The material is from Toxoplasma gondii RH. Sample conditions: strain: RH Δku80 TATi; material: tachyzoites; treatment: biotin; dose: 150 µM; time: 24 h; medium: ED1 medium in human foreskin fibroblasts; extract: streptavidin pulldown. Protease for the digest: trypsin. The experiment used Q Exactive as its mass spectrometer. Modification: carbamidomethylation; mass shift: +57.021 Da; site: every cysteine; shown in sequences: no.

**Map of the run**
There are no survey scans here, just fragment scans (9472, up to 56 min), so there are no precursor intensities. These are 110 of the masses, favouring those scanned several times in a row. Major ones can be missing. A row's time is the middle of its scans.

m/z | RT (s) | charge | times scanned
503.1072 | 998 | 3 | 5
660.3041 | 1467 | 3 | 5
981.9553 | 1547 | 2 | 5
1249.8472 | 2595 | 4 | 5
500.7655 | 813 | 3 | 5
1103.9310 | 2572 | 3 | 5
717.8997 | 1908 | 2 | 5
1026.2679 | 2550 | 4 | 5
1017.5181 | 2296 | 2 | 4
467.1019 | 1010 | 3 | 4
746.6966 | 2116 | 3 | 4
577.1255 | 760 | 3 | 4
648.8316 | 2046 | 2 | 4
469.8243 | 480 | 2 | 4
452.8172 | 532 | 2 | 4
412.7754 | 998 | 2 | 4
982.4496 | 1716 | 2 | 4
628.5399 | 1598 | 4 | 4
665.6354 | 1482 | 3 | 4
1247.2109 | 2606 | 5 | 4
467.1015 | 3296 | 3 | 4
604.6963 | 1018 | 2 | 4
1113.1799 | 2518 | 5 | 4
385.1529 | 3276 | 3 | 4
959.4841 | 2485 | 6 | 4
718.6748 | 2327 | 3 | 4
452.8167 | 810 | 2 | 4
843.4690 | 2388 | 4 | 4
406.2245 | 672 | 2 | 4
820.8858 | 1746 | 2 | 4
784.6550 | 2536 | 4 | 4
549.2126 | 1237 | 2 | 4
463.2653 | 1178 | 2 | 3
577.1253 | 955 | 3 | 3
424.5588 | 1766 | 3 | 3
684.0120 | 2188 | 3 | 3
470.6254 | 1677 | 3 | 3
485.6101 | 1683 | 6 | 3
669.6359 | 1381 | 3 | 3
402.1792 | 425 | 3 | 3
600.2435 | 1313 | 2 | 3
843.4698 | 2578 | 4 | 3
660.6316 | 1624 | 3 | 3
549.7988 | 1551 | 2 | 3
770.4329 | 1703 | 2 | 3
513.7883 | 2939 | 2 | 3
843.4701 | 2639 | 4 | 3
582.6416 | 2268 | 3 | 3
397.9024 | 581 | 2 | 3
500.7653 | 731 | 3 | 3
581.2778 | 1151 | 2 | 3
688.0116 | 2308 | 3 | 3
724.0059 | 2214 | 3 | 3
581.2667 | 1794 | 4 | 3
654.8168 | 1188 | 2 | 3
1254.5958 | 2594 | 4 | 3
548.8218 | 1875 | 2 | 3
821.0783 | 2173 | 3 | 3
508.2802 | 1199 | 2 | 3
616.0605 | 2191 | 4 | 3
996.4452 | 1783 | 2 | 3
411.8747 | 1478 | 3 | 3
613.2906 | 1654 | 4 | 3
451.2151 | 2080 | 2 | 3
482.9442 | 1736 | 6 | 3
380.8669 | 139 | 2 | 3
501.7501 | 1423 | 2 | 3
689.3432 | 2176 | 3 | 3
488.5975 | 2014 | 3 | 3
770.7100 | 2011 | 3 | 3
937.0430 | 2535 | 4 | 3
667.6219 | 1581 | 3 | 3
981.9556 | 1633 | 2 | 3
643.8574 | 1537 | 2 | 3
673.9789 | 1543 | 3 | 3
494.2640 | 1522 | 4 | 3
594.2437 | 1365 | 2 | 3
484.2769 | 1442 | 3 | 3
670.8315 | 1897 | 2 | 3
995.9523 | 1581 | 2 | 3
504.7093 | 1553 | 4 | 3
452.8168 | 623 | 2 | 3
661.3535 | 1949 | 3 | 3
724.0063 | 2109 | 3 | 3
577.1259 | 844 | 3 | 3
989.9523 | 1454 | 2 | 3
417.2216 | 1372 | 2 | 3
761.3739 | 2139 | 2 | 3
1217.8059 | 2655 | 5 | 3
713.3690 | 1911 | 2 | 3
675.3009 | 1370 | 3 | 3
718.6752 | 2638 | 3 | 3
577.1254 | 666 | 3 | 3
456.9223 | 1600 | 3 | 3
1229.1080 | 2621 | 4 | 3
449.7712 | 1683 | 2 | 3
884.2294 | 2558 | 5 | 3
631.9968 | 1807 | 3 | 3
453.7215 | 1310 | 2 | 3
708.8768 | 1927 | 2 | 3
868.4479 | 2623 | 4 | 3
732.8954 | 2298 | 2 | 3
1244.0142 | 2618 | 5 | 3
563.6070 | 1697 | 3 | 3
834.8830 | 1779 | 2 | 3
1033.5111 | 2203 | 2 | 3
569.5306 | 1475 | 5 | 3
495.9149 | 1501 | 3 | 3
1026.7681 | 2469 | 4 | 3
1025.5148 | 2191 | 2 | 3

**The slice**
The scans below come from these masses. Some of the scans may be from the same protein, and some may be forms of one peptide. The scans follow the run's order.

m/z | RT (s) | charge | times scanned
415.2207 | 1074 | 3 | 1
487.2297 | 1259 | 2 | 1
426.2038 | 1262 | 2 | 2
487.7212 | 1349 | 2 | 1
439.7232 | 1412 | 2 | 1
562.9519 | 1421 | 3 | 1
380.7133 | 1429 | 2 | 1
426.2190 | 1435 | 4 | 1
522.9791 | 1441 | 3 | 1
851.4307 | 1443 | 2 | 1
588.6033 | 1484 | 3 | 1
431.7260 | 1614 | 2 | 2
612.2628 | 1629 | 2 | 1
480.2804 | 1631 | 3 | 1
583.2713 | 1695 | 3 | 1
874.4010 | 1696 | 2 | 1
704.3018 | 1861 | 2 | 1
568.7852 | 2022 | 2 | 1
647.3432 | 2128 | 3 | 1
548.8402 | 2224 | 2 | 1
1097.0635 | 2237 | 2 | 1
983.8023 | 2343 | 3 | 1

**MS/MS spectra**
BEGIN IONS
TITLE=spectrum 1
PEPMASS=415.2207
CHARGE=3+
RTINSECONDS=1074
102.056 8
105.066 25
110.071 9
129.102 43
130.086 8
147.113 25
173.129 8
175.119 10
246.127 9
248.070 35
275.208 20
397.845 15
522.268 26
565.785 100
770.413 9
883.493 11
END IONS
Peptide: ISCIQTHEKK
Confidence: near certain
Matched peaks:
147.113  y1
275.208  y2
770.413  y6
883.493  y7
522.268  y8++
565.785  y9++
129.102  y1-H2O
130.086  y1-NH3
173.129  a2
248.070  internal SC
102.056  immonium E
110.071  immonium H

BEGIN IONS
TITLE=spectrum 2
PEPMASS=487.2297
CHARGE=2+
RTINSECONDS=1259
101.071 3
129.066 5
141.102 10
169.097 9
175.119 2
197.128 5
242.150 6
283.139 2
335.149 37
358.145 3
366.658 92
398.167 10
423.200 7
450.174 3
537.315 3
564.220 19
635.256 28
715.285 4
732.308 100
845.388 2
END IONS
Peptide: GALPANDCR
Confidence: near certain
Matched peaks:
175.119  y1
335.149  y2
450.174  y3
564.220  y4
635.256  y5
732.308  y6
366.658  y6++
845.388  y7
423.200  y7++
129.066  b2
242.150  b3
715.285  y6-NH3
358.145  y6-NH3++
101.071  a2
141.102  internal PA-CO
169.097  internal PA
283.139  internal PAN
398.167  internal PAND

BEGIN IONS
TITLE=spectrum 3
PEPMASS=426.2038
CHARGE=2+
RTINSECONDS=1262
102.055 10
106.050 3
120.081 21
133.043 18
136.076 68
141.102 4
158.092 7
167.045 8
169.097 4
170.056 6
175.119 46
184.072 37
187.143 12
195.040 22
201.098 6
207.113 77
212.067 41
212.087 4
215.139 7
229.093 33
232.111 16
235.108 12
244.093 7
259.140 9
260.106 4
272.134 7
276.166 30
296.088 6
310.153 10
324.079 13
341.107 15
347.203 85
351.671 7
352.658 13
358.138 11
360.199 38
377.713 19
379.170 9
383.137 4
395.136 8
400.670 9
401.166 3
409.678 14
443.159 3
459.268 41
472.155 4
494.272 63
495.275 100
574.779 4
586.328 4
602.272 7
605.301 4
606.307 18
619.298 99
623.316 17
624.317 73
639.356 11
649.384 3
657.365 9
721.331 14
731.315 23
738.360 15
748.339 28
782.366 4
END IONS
Peptide: NNEFATR
Confidence: near certain
Matched peaks:
175.119  y1
276.166  y2
347.203  y3
494.272  y4
623.316  y5
229.093  b2
358.138  b3
158.092  y1-NH3
259.140  y2-NH3
605.301  y5-H2O
212.067  b2-NH3
341.107  b3-NH3
201.098  a2
102.055  immonium E
120.081  immonium F
Likely co-fragmented peptide: AYCVANR/2 at m/z 427.20, with b2 235.108, y3 360.199, b3 395.136, y4 459.268, y5 619.298, y6 782.366

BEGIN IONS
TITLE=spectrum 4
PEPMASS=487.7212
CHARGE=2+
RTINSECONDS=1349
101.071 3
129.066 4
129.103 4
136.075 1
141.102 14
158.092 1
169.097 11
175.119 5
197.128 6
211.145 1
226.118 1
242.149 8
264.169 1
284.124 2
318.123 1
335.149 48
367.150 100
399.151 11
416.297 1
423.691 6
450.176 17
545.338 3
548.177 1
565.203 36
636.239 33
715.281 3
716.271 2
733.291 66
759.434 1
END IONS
Compared with scan 2, this peptide measures about 0.98 Da heavier. The peaks in common include scan 2's b2, b3, y1, y2 and y3. Shifted by that mass, divided by the ion's charge: that scan's y4 to 565.203, y5 to 636.239, y6 to 733.291, y6++ to 367.150, y7++ to 423.691.
Peptide: GALPAN[Deamidated]DCR
Confidence: near certain
Matched peaks:
175.119  y1
335.149  y2
450.176  y3
565.203  y4
636.239  y5
733.291  y6
367.150  y6++
423.691  y7++
129.066  b2
242.149  b3
158.092  y1-NH3
318.123  y2-NH3
548.177  y4-NH3
715.281  y6-H2O
716.271  y6-NH3
101.071  a2
141.102  internal PA-CO
169.097  internal PA
211.145  internal LP
284.124  internal PAN[Deamidated]
399.151  internal PAN[Deamidated]D

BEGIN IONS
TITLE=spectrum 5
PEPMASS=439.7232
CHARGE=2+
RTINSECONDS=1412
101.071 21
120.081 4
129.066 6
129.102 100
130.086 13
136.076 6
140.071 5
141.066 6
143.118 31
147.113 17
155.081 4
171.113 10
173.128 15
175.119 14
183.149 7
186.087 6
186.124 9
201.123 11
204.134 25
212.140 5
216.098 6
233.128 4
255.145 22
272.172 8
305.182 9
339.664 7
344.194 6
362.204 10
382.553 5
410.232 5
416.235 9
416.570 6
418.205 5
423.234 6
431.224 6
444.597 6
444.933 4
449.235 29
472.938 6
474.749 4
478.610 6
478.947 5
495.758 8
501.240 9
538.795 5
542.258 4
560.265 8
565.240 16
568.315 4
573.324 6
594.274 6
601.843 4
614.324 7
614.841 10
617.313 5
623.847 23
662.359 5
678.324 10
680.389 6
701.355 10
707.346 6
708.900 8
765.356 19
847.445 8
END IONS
Peptide: LSIM[Oxidation]ENR
Confidence: very likely
Matched peaks:
175.119  y1
418.205  y3
565.240  y4
678.324  y5
339.664  y5++
765.356  y6
201.123  b2
501.240  y4-CH4SO
614.324  y5-CH4SO
701.355  y6-CH4SO
173.128  a2

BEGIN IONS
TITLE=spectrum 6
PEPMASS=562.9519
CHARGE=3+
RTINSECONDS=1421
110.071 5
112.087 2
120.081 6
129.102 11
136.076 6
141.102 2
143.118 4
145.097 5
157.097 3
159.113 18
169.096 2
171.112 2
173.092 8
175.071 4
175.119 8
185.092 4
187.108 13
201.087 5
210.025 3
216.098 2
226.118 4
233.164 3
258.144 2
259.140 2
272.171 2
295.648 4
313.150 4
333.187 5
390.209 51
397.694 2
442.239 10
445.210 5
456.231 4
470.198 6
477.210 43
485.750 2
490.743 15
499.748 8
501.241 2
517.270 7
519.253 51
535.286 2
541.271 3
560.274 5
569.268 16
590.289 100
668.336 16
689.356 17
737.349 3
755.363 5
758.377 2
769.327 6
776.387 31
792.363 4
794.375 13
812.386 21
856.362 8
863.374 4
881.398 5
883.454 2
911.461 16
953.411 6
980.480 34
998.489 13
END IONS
Peptide: no reliable match

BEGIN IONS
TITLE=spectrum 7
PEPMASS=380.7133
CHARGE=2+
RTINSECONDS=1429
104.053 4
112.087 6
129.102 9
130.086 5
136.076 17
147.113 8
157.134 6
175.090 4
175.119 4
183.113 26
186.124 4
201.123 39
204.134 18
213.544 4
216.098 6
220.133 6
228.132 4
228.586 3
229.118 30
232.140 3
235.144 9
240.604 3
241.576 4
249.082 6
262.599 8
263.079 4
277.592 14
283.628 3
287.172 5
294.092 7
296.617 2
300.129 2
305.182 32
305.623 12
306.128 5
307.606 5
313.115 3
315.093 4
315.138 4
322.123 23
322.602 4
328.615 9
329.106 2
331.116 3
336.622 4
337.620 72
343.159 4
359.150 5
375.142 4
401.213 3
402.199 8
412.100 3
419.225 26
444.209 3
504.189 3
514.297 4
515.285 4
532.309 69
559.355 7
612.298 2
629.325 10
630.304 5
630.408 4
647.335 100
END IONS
Peptide: LDLNTGK
Confidence: near certain
Matched peaks:
147.113  y1
204.134  y2
305.182  y3
419.225  y4
532.309  y5
647.335  y6
229.118  b2
129.102  y1-H2O
130.086  y1-NH3
186.124  y2-H2O
287.172  y3-H2O
401.213  y4-H2O
402.199  y4-NH3
514.297  y5-H2O
515.285  y5-NH3
629.325  y6-H2O
630.304  y6-NH3
201.123  a2
216.098  internal NT
228.132  internal LN
343.159  internal DLN
444.209  internal DLNT

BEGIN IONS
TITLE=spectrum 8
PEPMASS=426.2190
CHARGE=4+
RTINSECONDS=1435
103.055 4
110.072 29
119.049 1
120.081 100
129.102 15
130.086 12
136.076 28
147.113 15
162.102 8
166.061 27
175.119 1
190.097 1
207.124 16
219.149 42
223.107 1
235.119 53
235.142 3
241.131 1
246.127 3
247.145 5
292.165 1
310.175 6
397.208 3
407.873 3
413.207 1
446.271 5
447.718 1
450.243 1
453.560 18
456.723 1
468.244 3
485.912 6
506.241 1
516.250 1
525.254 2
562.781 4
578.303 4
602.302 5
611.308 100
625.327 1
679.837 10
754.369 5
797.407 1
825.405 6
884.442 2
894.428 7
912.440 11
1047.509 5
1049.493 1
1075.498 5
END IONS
Peptide: FVPHPIREEEASYK
Confidence: near certain
Matched peaks:
147.113  y1
310.175  y2
397.208  y3
468.244  y4
506.241  y8++
562.781  y9++
611.308  y10++
407.873  y10+++
679.837  y11++
453.560  y11+++
485.912  y12+++
247.145  b2
241.131  b4++
578.303  b5
129.102  y1-H2O
130.086  y1-NH3
292.165  y2-H2O
602.302  y10-H2O++
219.149  a2
207.124  internal PH-CO
235.119  internal PH
625.327  internal PIREE
754.369  internal PIREEE
110.072  immonium H
120.081  immonium F
136.076  immonium Y

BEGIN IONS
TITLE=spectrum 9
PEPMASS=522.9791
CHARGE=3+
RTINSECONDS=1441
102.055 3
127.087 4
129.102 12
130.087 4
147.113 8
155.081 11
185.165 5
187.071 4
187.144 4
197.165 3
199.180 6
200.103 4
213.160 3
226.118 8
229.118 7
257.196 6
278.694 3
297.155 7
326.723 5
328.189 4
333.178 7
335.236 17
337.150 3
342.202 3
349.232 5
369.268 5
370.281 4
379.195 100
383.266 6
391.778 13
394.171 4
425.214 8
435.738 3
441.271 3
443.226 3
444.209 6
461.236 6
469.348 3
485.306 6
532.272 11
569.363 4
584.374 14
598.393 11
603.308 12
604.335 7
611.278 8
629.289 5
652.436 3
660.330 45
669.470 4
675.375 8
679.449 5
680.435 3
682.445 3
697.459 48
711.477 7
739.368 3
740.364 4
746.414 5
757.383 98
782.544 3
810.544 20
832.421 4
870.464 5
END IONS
Peptide: KKVEVLLPGAAQGEK
Confidence: near certain
Matched peaks:
147.113  y1
333.178  y3
461.236  y4
532.272  y5
603.308  y6
660.330  y7
757.383  y8
379.195  y8++
870.464  y9
435.738  y9++
257.196  b2
129.102  b2++
485.306  b4
584.374  b5
697.459  b6
349.232  b6++
810.544  b7
130.087  y1-NH3
443.226  y4-H2O
444.209  y4-NH3
739.368  y8-H2O
740.364  y8-NH3
679.449  b6-H2O
680.435  b6-NH3
669.470  a6
782.544  a7
127.087  internal PG-CO
155.081  internal PG
185.165  internal VL-CO
187.071  internal GE
200.103  internal AQ
213.160  internal VL
226.118  internal PGA
229.118  internal VE
297.155  internal PGAA
328.189  internal VEV
342.202  internal EVL
425.214  internal PGAAQ
441.271  internal VEVL
102.055  immonium E

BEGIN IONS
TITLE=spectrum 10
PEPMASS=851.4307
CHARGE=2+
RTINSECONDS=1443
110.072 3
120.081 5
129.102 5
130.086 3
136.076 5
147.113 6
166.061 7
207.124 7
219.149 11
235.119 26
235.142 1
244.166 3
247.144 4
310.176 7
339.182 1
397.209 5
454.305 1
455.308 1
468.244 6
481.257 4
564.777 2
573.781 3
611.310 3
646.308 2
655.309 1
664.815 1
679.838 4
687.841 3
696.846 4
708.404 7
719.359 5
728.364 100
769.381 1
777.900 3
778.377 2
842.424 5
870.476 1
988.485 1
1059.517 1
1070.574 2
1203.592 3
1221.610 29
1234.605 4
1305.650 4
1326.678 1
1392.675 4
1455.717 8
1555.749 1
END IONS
The same neutral mass as scan 8, at another charge and at about the same time. The peaks in common include that scan's b2, y1, y2, y3, y4, y10++ and y11++.
Peptide: FVPHPIREEEASYK
Confidence: near certain
Matched peaks:
147.113  y1
310.176  y2
397.209  y3
468.244  y4
1221.610  y10
611.310  y10++
679.838  y11++
1455.717  y12
728.364  y12++
777.900  y13++
247.144  b2
481.257  b4
1234.605  b10
1305.650  b11
1392.675  b12
696.846  b12++
1555.749  b13
778.377  b13++
129.102  y1-H2O
130.086  y1-NH3
1203.592  y10-H2O
719.359  y12-H2O++
687.841  b12-H2O++
769.381  b13-H2O++
219.149  a2
842.424  precursor-H2O++
207.124  internal PH-CO
235.119  internal PH
110.072  immonium H
120.081  immonium F
136.076  immonium Y

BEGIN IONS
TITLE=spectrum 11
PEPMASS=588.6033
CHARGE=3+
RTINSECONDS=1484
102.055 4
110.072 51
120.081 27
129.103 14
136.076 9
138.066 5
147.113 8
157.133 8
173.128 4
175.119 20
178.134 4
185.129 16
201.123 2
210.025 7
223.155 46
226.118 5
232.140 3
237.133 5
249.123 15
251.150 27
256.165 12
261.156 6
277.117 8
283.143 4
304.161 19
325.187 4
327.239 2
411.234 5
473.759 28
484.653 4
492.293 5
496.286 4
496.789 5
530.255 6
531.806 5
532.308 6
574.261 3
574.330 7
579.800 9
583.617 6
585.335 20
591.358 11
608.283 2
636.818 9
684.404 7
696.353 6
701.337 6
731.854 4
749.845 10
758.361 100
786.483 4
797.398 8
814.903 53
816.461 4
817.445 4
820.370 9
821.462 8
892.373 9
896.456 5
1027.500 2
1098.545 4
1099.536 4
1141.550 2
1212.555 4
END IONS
Peptide: FEAGNM[Oxidation]AMVTGGHNVGR
Confidence: very likely
Matched peaks:
175.119  y1
232.140  y2
696.353  y7
797.398  y8
896.456  y9
1027.500  y10
1098.545  y11
277.117  b2
283.143  y5-NH3++
249.123  a2
102.055  immonium E
110.072  immonium H
120.081  immonium F
Likely co-fragmented peptide: LAAVHVPQVNK/2 at m/z 588.35, with y1 147.113, b2 185.129, b3 256.165, y2 261.156, b5 492.293, y5 585.335, b6 591.358, y6 684.404, y7 821.462

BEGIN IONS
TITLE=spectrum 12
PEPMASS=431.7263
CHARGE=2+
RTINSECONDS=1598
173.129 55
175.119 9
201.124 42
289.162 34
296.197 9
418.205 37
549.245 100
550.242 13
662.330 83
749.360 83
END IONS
Compared with scan 5, the neutral mass is about 15.99 Da lighter. The peaks in common include that scan's b2, y1 and y3. Shifted by that mass: that scan's y4 to 549.245, y5 to 662.330, y6 to 749.360.
Peptide: LSIMENR
Confidence: near certain
Matched peaks:
175.119  y1
289.162  y2
418.205  y3
549.245  y4
662.330  y5
749.360  y6
201.124  b2
296.197  b3-H2O
173.129  a2

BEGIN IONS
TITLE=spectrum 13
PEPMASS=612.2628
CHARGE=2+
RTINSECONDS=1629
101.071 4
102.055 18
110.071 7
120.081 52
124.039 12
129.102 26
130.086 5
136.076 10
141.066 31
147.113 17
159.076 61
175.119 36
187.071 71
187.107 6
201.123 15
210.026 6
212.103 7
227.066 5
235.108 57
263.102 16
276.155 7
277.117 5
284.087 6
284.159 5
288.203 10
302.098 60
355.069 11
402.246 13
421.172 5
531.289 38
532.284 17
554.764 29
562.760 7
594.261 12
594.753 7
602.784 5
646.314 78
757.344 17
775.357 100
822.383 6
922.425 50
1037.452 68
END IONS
Peptide: GEDFEDENIR
Confidence: near certain
Matched peaks:
175.119  y1
288.203  y2
402.246  y3
531.289  y4
646.314  y5
775.357  y6
922.425  y7
1037.452  y8
187.071  b2
302.098  b3
757.344  y6-H2O
284.087  b3-H2O
159.076  a2
235.108  internal DF-CO
263.102  internal DF
277.117  internal FE
102.055  immonium E
120.081  immonium F

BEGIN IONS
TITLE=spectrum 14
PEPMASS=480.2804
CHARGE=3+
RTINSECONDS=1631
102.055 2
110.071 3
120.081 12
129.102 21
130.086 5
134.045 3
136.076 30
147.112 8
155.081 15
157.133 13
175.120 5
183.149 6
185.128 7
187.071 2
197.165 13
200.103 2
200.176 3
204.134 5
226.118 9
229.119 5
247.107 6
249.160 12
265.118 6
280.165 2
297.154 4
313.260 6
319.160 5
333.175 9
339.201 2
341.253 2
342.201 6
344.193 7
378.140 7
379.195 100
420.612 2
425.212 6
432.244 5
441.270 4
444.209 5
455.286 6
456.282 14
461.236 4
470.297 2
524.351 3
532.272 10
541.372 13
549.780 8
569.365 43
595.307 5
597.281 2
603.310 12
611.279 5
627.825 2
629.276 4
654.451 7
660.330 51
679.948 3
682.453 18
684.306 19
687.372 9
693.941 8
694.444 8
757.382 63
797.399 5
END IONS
Compared with scan 9, the neutral mass is about 128.10 Da lighter. The peaks in common include scan 9's y1, y3, y4, y5, y6, y7, y8 and y8++. Shifted by that mass: that scan's b5 to 456.282 (b4 here), b6 to 569.365 (b5 here), b7 to 682.453 (b6 here).
Peptide: KVEVLLPGAAQGEK
Confidence: near certain
Matched peaks:
147.112  y1
333.175  y3
461.236  y4
532.272  y5
603.310  y6
660.330  y7
757.382  y8
379.195  y8++
456.282  b4
569.365  b5
682.453  b6
129.102  y1-H2O
130.086  y1-NH3
444.209  y4-NH3
339.201  b3-H2O
200.176  a2
541.372  a5
654.451  a6
155.081  internal PG
187.071  internal GE
200.103  internal AQ
226.118  internal PGA
229.119  internal VE
297.154  internal PGAA
342.201  internal EVL
425.212  internal PGAAQ
441.270  internal VEVL
455.286  internal EVLL
102.055  immonium E

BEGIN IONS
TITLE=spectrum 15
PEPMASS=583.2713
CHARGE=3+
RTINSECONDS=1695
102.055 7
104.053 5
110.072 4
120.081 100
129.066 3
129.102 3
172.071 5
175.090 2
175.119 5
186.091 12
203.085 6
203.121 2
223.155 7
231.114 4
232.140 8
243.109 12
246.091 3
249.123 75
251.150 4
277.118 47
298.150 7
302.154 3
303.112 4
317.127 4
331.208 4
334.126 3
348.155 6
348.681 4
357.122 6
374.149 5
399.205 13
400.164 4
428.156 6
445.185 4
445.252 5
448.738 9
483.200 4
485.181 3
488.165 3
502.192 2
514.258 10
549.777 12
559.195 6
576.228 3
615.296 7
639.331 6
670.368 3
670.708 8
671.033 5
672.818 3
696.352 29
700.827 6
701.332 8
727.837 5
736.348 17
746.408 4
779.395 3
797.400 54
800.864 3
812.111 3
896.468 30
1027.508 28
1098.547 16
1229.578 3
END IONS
Against scan 11, the neutral mass is about 16.00 Da lighter. Recurring here: scan 11's b2, y1, y2, y7, y8, y9, y10 and y11.
Peptide: FEAGNMAMVTGGHNVGR
Confidence: near certain
Matched peaks:
175.119  y1
232.140  y2
331.208  y3
445.252  y4
639.331  y6
696.352  y7
348.681  y7++
797.400  y8
399.205  y8++
896.468  y9
448.738  y9++
1027.508  y10
514.258  y10++
1098.547  y11
549.777  y11++
1229.578  y12
615.296  y12++
700.827  y14++
736.348  y15++
800.864  y16++
277.118  b2
348.155  b3
779.395  y8-H2O
727.837  y15-NH3++
502.192  b5-NH3
249.123  a2
129.066  internal AG
172.071  internal GN
175.090  internal MA-CO
203.085  internal MA
203.121  internal MV-CO
231.114  internal MV
243.109  internal AGN
246.091  internal NM
302.154  internal AMV
303.112  internal GNM
317.127  internal NMA
334.126  internal MAM
374.149  internal AGNM
102.055  immonium E
104.053  immonium M
110.072  immonium H
120.081  immonium F
701.332  y14++ 13C

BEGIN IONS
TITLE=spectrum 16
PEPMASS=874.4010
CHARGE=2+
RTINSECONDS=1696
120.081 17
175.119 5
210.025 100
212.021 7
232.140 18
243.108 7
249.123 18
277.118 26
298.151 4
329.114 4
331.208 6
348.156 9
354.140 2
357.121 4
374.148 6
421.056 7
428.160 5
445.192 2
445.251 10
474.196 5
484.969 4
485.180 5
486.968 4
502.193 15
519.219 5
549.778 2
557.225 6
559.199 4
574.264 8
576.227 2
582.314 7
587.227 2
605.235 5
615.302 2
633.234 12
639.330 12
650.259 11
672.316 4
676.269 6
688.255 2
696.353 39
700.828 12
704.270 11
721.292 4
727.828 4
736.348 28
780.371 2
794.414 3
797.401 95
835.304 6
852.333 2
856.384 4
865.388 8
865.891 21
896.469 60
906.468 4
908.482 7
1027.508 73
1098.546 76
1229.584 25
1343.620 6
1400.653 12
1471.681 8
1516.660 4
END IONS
Same neutral mass as scan 15, at another charge and at about the same time. The peaks in common include that scan's y9, y10, y11, y11++, y12, y12++, y14++ and y15++.
Peptide: FEAGNMAMVTGGHNVGR
Confidence: near certain
Matched peaks:
175.119  y1
232.140  y2
331.208  y3
445.251  y4
582.314  y5
639.330  y6
696.353  y7
797.401  y8
896.469  y9
1027.508  y10
1098.546  y11
549.778  y11++
1229.584  y12
615.302  y12++
1343.620  y13
672.316  y13++
1400.653  y14
700.828  y14++
1471.681  y15
736.348  y15++
277.118  b2
348.156  b3
519.219  b5
650.259  b6
721.292  b7
852.333  b8
1516.660  b15
780.371  y8-NH3
727.828  y15-NH3++
502.193  b5-NH3
633.234  b6-NH3
704.270  b7-NH3
835.304  b8-NH3
249.123  a2
865.891  precursor-NH3++
243.108  internal AGN
374.148  internal AGNM
120.081  immonium F

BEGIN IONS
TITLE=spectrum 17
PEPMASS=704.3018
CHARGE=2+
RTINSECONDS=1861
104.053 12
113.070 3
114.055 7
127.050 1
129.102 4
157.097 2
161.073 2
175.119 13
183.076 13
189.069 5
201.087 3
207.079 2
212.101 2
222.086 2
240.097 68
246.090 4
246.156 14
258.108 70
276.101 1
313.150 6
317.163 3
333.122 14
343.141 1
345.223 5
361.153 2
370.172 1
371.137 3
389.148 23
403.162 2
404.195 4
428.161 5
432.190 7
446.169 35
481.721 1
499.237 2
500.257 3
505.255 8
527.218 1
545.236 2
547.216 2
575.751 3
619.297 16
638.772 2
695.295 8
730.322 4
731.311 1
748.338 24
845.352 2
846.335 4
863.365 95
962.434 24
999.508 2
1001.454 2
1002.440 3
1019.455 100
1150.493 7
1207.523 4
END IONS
Peptide: [Acetyl]-ASGMGVDENCVAR
Confidence: near certain
Matched peaks:
175.119  y1
246.156  y2
345.223  y3
505.255  y4
619.297  y5
748.338  y6
863.365  y7
432.190  y7++
962.434  y8
481.721  y8++
1019.455  y9
1150.493  y10
575.751  y10++
1207.523  y11
114.055  b1
201.087  b2
258.108  b3
389.148  b4
446.169  b5
545.236  b6
730.322  y6-H2O
731.311  y6-NH3
845.352  y7-H2O
846.335  y7-NH3
1001.454  y9-H2O
638.772  y12-H2O++
183.076  b2-H2O
240.097  b3-H2O
371.137  b4-H2O
428.161  b5-H2O
361.153  a4
695.295  precursor-H2O++
129.102  internal GV-CO
157.097  internal GV
161.073  internal GM-CO
189.069  internal GM
246.090  internal GMG
276.101  internal SGM
333.122  internal SGMG
403.162  internal MGVD
104.053  immonium M

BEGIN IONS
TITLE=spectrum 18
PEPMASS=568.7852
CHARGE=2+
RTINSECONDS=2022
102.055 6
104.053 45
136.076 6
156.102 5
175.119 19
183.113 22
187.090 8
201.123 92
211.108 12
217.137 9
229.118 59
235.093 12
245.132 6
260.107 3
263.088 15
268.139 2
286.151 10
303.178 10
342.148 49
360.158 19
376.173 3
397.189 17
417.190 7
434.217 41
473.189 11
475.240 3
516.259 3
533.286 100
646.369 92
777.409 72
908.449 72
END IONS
Peptide: EVMMIVMQR
Confidence: near certain
Matched peaks:
175.119  y1
303.178  y2
434.217  y3
533.286  y4
646.369  y5
777.409  y6
908.449  y7
229.118  b2
360.158  b3
286.151  y2-NH3
417.190  y3-NH3
516.259  y4-NH3
211.108  b2-H2O
342.148  b3-H2O
473.189  b4-H2O
102.055  a1
201.123  a2
217.137  internal MI-CO
235.093  internal MM-CO
245.132  internal MI
260.107  internal MQ
263.088  internal MM
376.173  internal MMI
475.240  internal VMMI
104.053  immonium M

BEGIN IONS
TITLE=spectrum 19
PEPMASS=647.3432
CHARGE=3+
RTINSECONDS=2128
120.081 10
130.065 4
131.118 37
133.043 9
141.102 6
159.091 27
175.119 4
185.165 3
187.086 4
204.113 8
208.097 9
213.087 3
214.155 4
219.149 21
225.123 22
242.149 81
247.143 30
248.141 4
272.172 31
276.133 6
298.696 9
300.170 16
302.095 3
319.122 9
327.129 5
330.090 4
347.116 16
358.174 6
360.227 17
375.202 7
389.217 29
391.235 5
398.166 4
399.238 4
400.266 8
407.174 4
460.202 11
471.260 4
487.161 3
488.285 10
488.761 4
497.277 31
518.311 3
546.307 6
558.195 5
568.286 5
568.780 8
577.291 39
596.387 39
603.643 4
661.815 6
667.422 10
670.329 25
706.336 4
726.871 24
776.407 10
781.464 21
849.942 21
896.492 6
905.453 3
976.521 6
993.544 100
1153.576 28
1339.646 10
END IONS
Peptide: IQFVLWCPDNAPVKPR
Confidence: near certain
Matched peaks:
175.119  y1
272.172  y2
400.266  y3
596.387  y5
298.696  y5++
667.422  y6
781.464  y7
391.235  y7++
896.492  y8
993.544  y9
497.277  y9++
1153.576  y10
577.291  y10++
1339.646  y11
670.329  y11++
726.871  y12++
776.407  y13++
849.942  y14++
242.149  b2
389.217  b3
488.285  b4
976.521  y9-NH3
488.761  y9-NH3++
568.286  y10-H2O++
568.780  y10-NH3++
661.815  y11-NH3++
905.453  y15-NH3++
225.123  b2-NH3
471.260  b4-NH3
214.155  a2
213.087  internal PD
219.149  internal FV-CO
247.143  internal FV
276.133  internal QF
300.170  internal LW
319.122  internal WC-CO
327.129  internal PDN
347.116  internal WC
360.227  internal FVL
375.202  internal QFV
398.166  internal PDNA
399.238  internal VLW
460.202  internal LWC
487.161  internal CPDN
546.307  internal FVLW
120.081  immonium F
133.043  immonium C(cam)
159.091  immonium W

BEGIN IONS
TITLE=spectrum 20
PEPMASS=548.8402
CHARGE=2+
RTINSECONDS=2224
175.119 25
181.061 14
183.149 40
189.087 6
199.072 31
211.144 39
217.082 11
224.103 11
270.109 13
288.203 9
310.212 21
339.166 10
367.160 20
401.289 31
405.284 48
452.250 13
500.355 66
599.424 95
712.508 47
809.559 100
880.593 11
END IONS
Peptide: ESAPLVVLLR
Confidence: near certain
Matched peaks:
175.119  y1
288.203  y2
401.289  y3
500.355  y4
599.424  y5
712.508  y6
809.559  y7
405.284  y7++
880.593  y8
217.082  b2
199.072  b2-H2O
270.109  b3-H2O
367.160  b4-H2O
189.087  a2
183.149  internal PL-CO
211.144  internal PL
310.212  internal PLV

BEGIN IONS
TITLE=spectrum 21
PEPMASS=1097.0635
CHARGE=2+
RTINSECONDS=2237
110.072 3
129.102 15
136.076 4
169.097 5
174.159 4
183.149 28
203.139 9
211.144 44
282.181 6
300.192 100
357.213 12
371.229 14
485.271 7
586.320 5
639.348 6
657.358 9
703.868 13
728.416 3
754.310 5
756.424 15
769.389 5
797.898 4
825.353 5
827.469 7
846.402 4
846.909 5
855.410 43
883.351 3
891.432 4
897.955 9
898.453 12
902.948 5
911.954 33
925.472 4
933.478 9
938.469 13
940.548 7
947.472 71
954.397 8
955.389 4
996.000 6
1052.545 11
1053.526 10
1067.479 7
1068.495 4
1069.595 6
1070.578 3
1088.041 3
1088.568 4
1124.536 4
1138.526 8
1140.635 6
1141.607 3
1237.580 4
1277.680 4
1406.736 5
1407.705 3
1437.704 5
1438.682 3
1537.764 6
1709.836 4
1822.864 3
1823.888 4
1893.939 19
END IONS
Peptide: KLDGATAVALEAHEMGDLAPLA
Confidence: near certain
Matched peaks:
203.139  y2
300.192  y3
371.229  y4
1124.536  y11
1437.704  y14
357.213  b3
485.271  b5
586.320  b6
657.358  b7
756.424  b8
827.469  b9
940.548  b10
1069.595  b11
1140.635  b12
1277.680  b13
639.348  b13++
1406.736  b14
703.868  b14++
1537.764  b15
769.389  b15++
797.898  b16++
855.410  b17++
911.954  b18++
1893.939  b19
947.472  b19++
996.000  b20++
1052.545  b21++
282.181  y3-H2O
846.402  b17-H2O++
902.948  b18-H2O++
938.469  b19-H2O++
169.097  internal AP
183.149  internal PL-CO
211.144  internal PL
110.072  immonium H
846.909  b17-H2O++ 13C

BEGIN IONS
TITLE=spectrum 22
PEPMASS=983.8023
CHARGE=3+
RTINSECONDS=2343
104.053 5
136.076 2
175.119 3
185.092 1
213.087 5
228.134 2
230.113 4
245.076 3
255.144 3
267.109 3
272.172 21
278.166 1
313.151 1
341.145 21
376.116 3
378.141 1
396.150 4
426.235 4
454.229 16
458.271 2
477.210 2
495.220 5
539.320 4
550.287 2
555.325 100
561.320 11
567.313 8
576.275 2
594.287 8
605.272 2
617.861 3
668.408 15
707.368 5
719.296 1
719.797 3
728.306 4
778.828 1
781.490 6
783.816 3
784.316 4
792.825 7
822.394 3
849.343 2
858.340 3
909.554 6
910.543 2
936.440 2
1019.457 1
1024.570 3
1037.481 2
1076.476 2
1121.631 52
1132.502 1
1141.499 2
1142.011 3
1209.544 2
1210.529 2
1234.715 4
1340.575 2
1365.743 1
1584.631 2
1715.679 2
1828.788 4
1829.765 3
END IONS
Peptide: EHEVVLDNTGDMDEMLPDQLIPSVPR
Confidence: near certain
Matched peaks:
175.119  y1
272.172  y2
458.271  y4
555.325  y5
278.166  y5++
668.408  y6
781.490  y7
909.554  y8
1024.570  y9
1121.631  y10
561.320  y10++
1234.715  y11
617.861  y11++
1365.743  y12
267.109  b2
396.150  b3
495.220  b4
594.287  b5
707.368  b6
822.394  b7
936.440  b8
1037.481  b9
1209.544  b11
605.272  b11++
1340.575  b12
728.306  b13++
1584.631  b14
792.825  b14++
1715.679  b15
858.340  b15++
1828.788  b16
1141.499  b20++
255.144  y2-NH3
378.141  b3-H2O
477.210  b4-H2O
576.275  b5-H2O
719.296  b13-H2O++
719.797  b13-NH3++
783.816  b14-H2O++
784.316  b14-NH3++
849.343  b15-H2O++
1132.502  b20-H2O++
185.092  internal PS
213.087  internal PD
245.076  internal DE
341.145  internal PDQ
376.116  internal MDE
454.229  internal LPDQ
567.313  internal PDQLI
104.053  immonium M

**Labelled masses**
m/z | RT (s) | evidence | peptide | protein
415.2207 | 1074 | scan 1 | ISCIQTHEKK | Heat shock protein (A0A125YY58)
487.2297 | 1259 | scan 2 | GALPANDCR | ADF
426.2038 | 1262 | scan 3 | NNEFATR | 40S ribosomal protein S4 (A0ABF7PGW4)
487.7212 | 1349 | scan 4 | GALPAN[Deamidated]DCR | ADF
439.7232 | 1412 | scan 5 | LSIM[Oxidation]ENR | 40S ribosomal protein S4 (A0ABF7PGW4)
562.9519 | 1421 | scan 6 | unlabelled | -
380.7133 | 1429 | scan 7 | LDLNTGK | 40S ribosomal protein S4 (A0ABF7PGW4)
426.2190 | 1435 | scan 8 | FVPHPIREEEASYK | 40S ribosomal protein S4 (A0ABF7PGW4)
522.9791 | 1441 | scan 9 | KKVEVLLPGAAQGEK | Heat shock protein (A0A125YY58)
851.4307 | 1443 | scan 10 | FVPHPIREEEASYK | 40S ribosomal protein S4 (A0ABF7PGW4)
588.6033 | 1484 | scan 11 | FEAGNM[Oxidation]AMVTGGHNVGR | 40S ribosomal protein S4 (A0ABF7PGW4)
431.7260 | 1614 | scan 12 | LSIMENR | 40S ribosomal protein S4 (A0ABF7PGW4)
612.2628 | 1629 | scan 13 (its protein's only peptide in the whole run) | GEDFEDENIR | Bifunctional protein FolC subfamily protein (B9Q6A0) (rests on one peptide)
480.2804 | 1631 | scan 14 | KVEVLLPGAAQGEK | Heat shock protein (A0A125YY58)
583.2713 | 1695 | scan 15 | FEAGNMAMVTGGHNVGR | 40S ribosomal protein S4 (A0ABF7PGW4)
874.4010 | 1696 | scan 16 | FEAGNMAMVTGGHNVGR | 40S ribosomal protein S4 (A0ABF7PGW4)
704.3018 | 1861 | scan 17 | [Acetyl]-ASGMGVDENCVAR | ADF
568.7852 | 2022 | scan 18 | EVMMIVMQR | 40S ribosomal protein S4 (A0ABF7PGW4)
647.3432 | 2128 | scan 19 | IQFVLWCPDNAPVKPR | ADF
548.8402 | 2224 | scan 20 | ESAPLVVLLR | 40S ribosomal protein S4 (A0ABF7PGW4)
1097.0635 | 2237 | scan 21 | KLDGATAVALEAHEMGDLAPLA | ADF
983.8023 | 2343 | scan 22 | EHEVVLDNTGDMDEMLPDQLIPSVPR | Heat shock protein (A0A125YY58)

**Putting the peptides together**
- Scans 1, 9, 14 and 22: 4 peptides of Heat shock protein (BN1205_022700, A0A125YY58). These scans cover residues 10-35 and 158-181 of its 185 residues.
- Scans 2, 4, 17, 19 and 21: 4 peptides of Actin depolymerizing factor ADF (ADF, O15902). These scans cover residues 2-14, 51-59, 69-84 and 97-118 of its 118 residues.
- Scans 3, 5, 7, 8, 10, 11, 12, 15, 16, 18 and 20: 7 peptides of 40S ribosomal protein S4 (TgIb.0120c, A0ABF7PGW4). These scans cover residues 40-49, 60-68, 109-122, 162-168, 175-191, 215-221 and 246-252 of its 263 residues.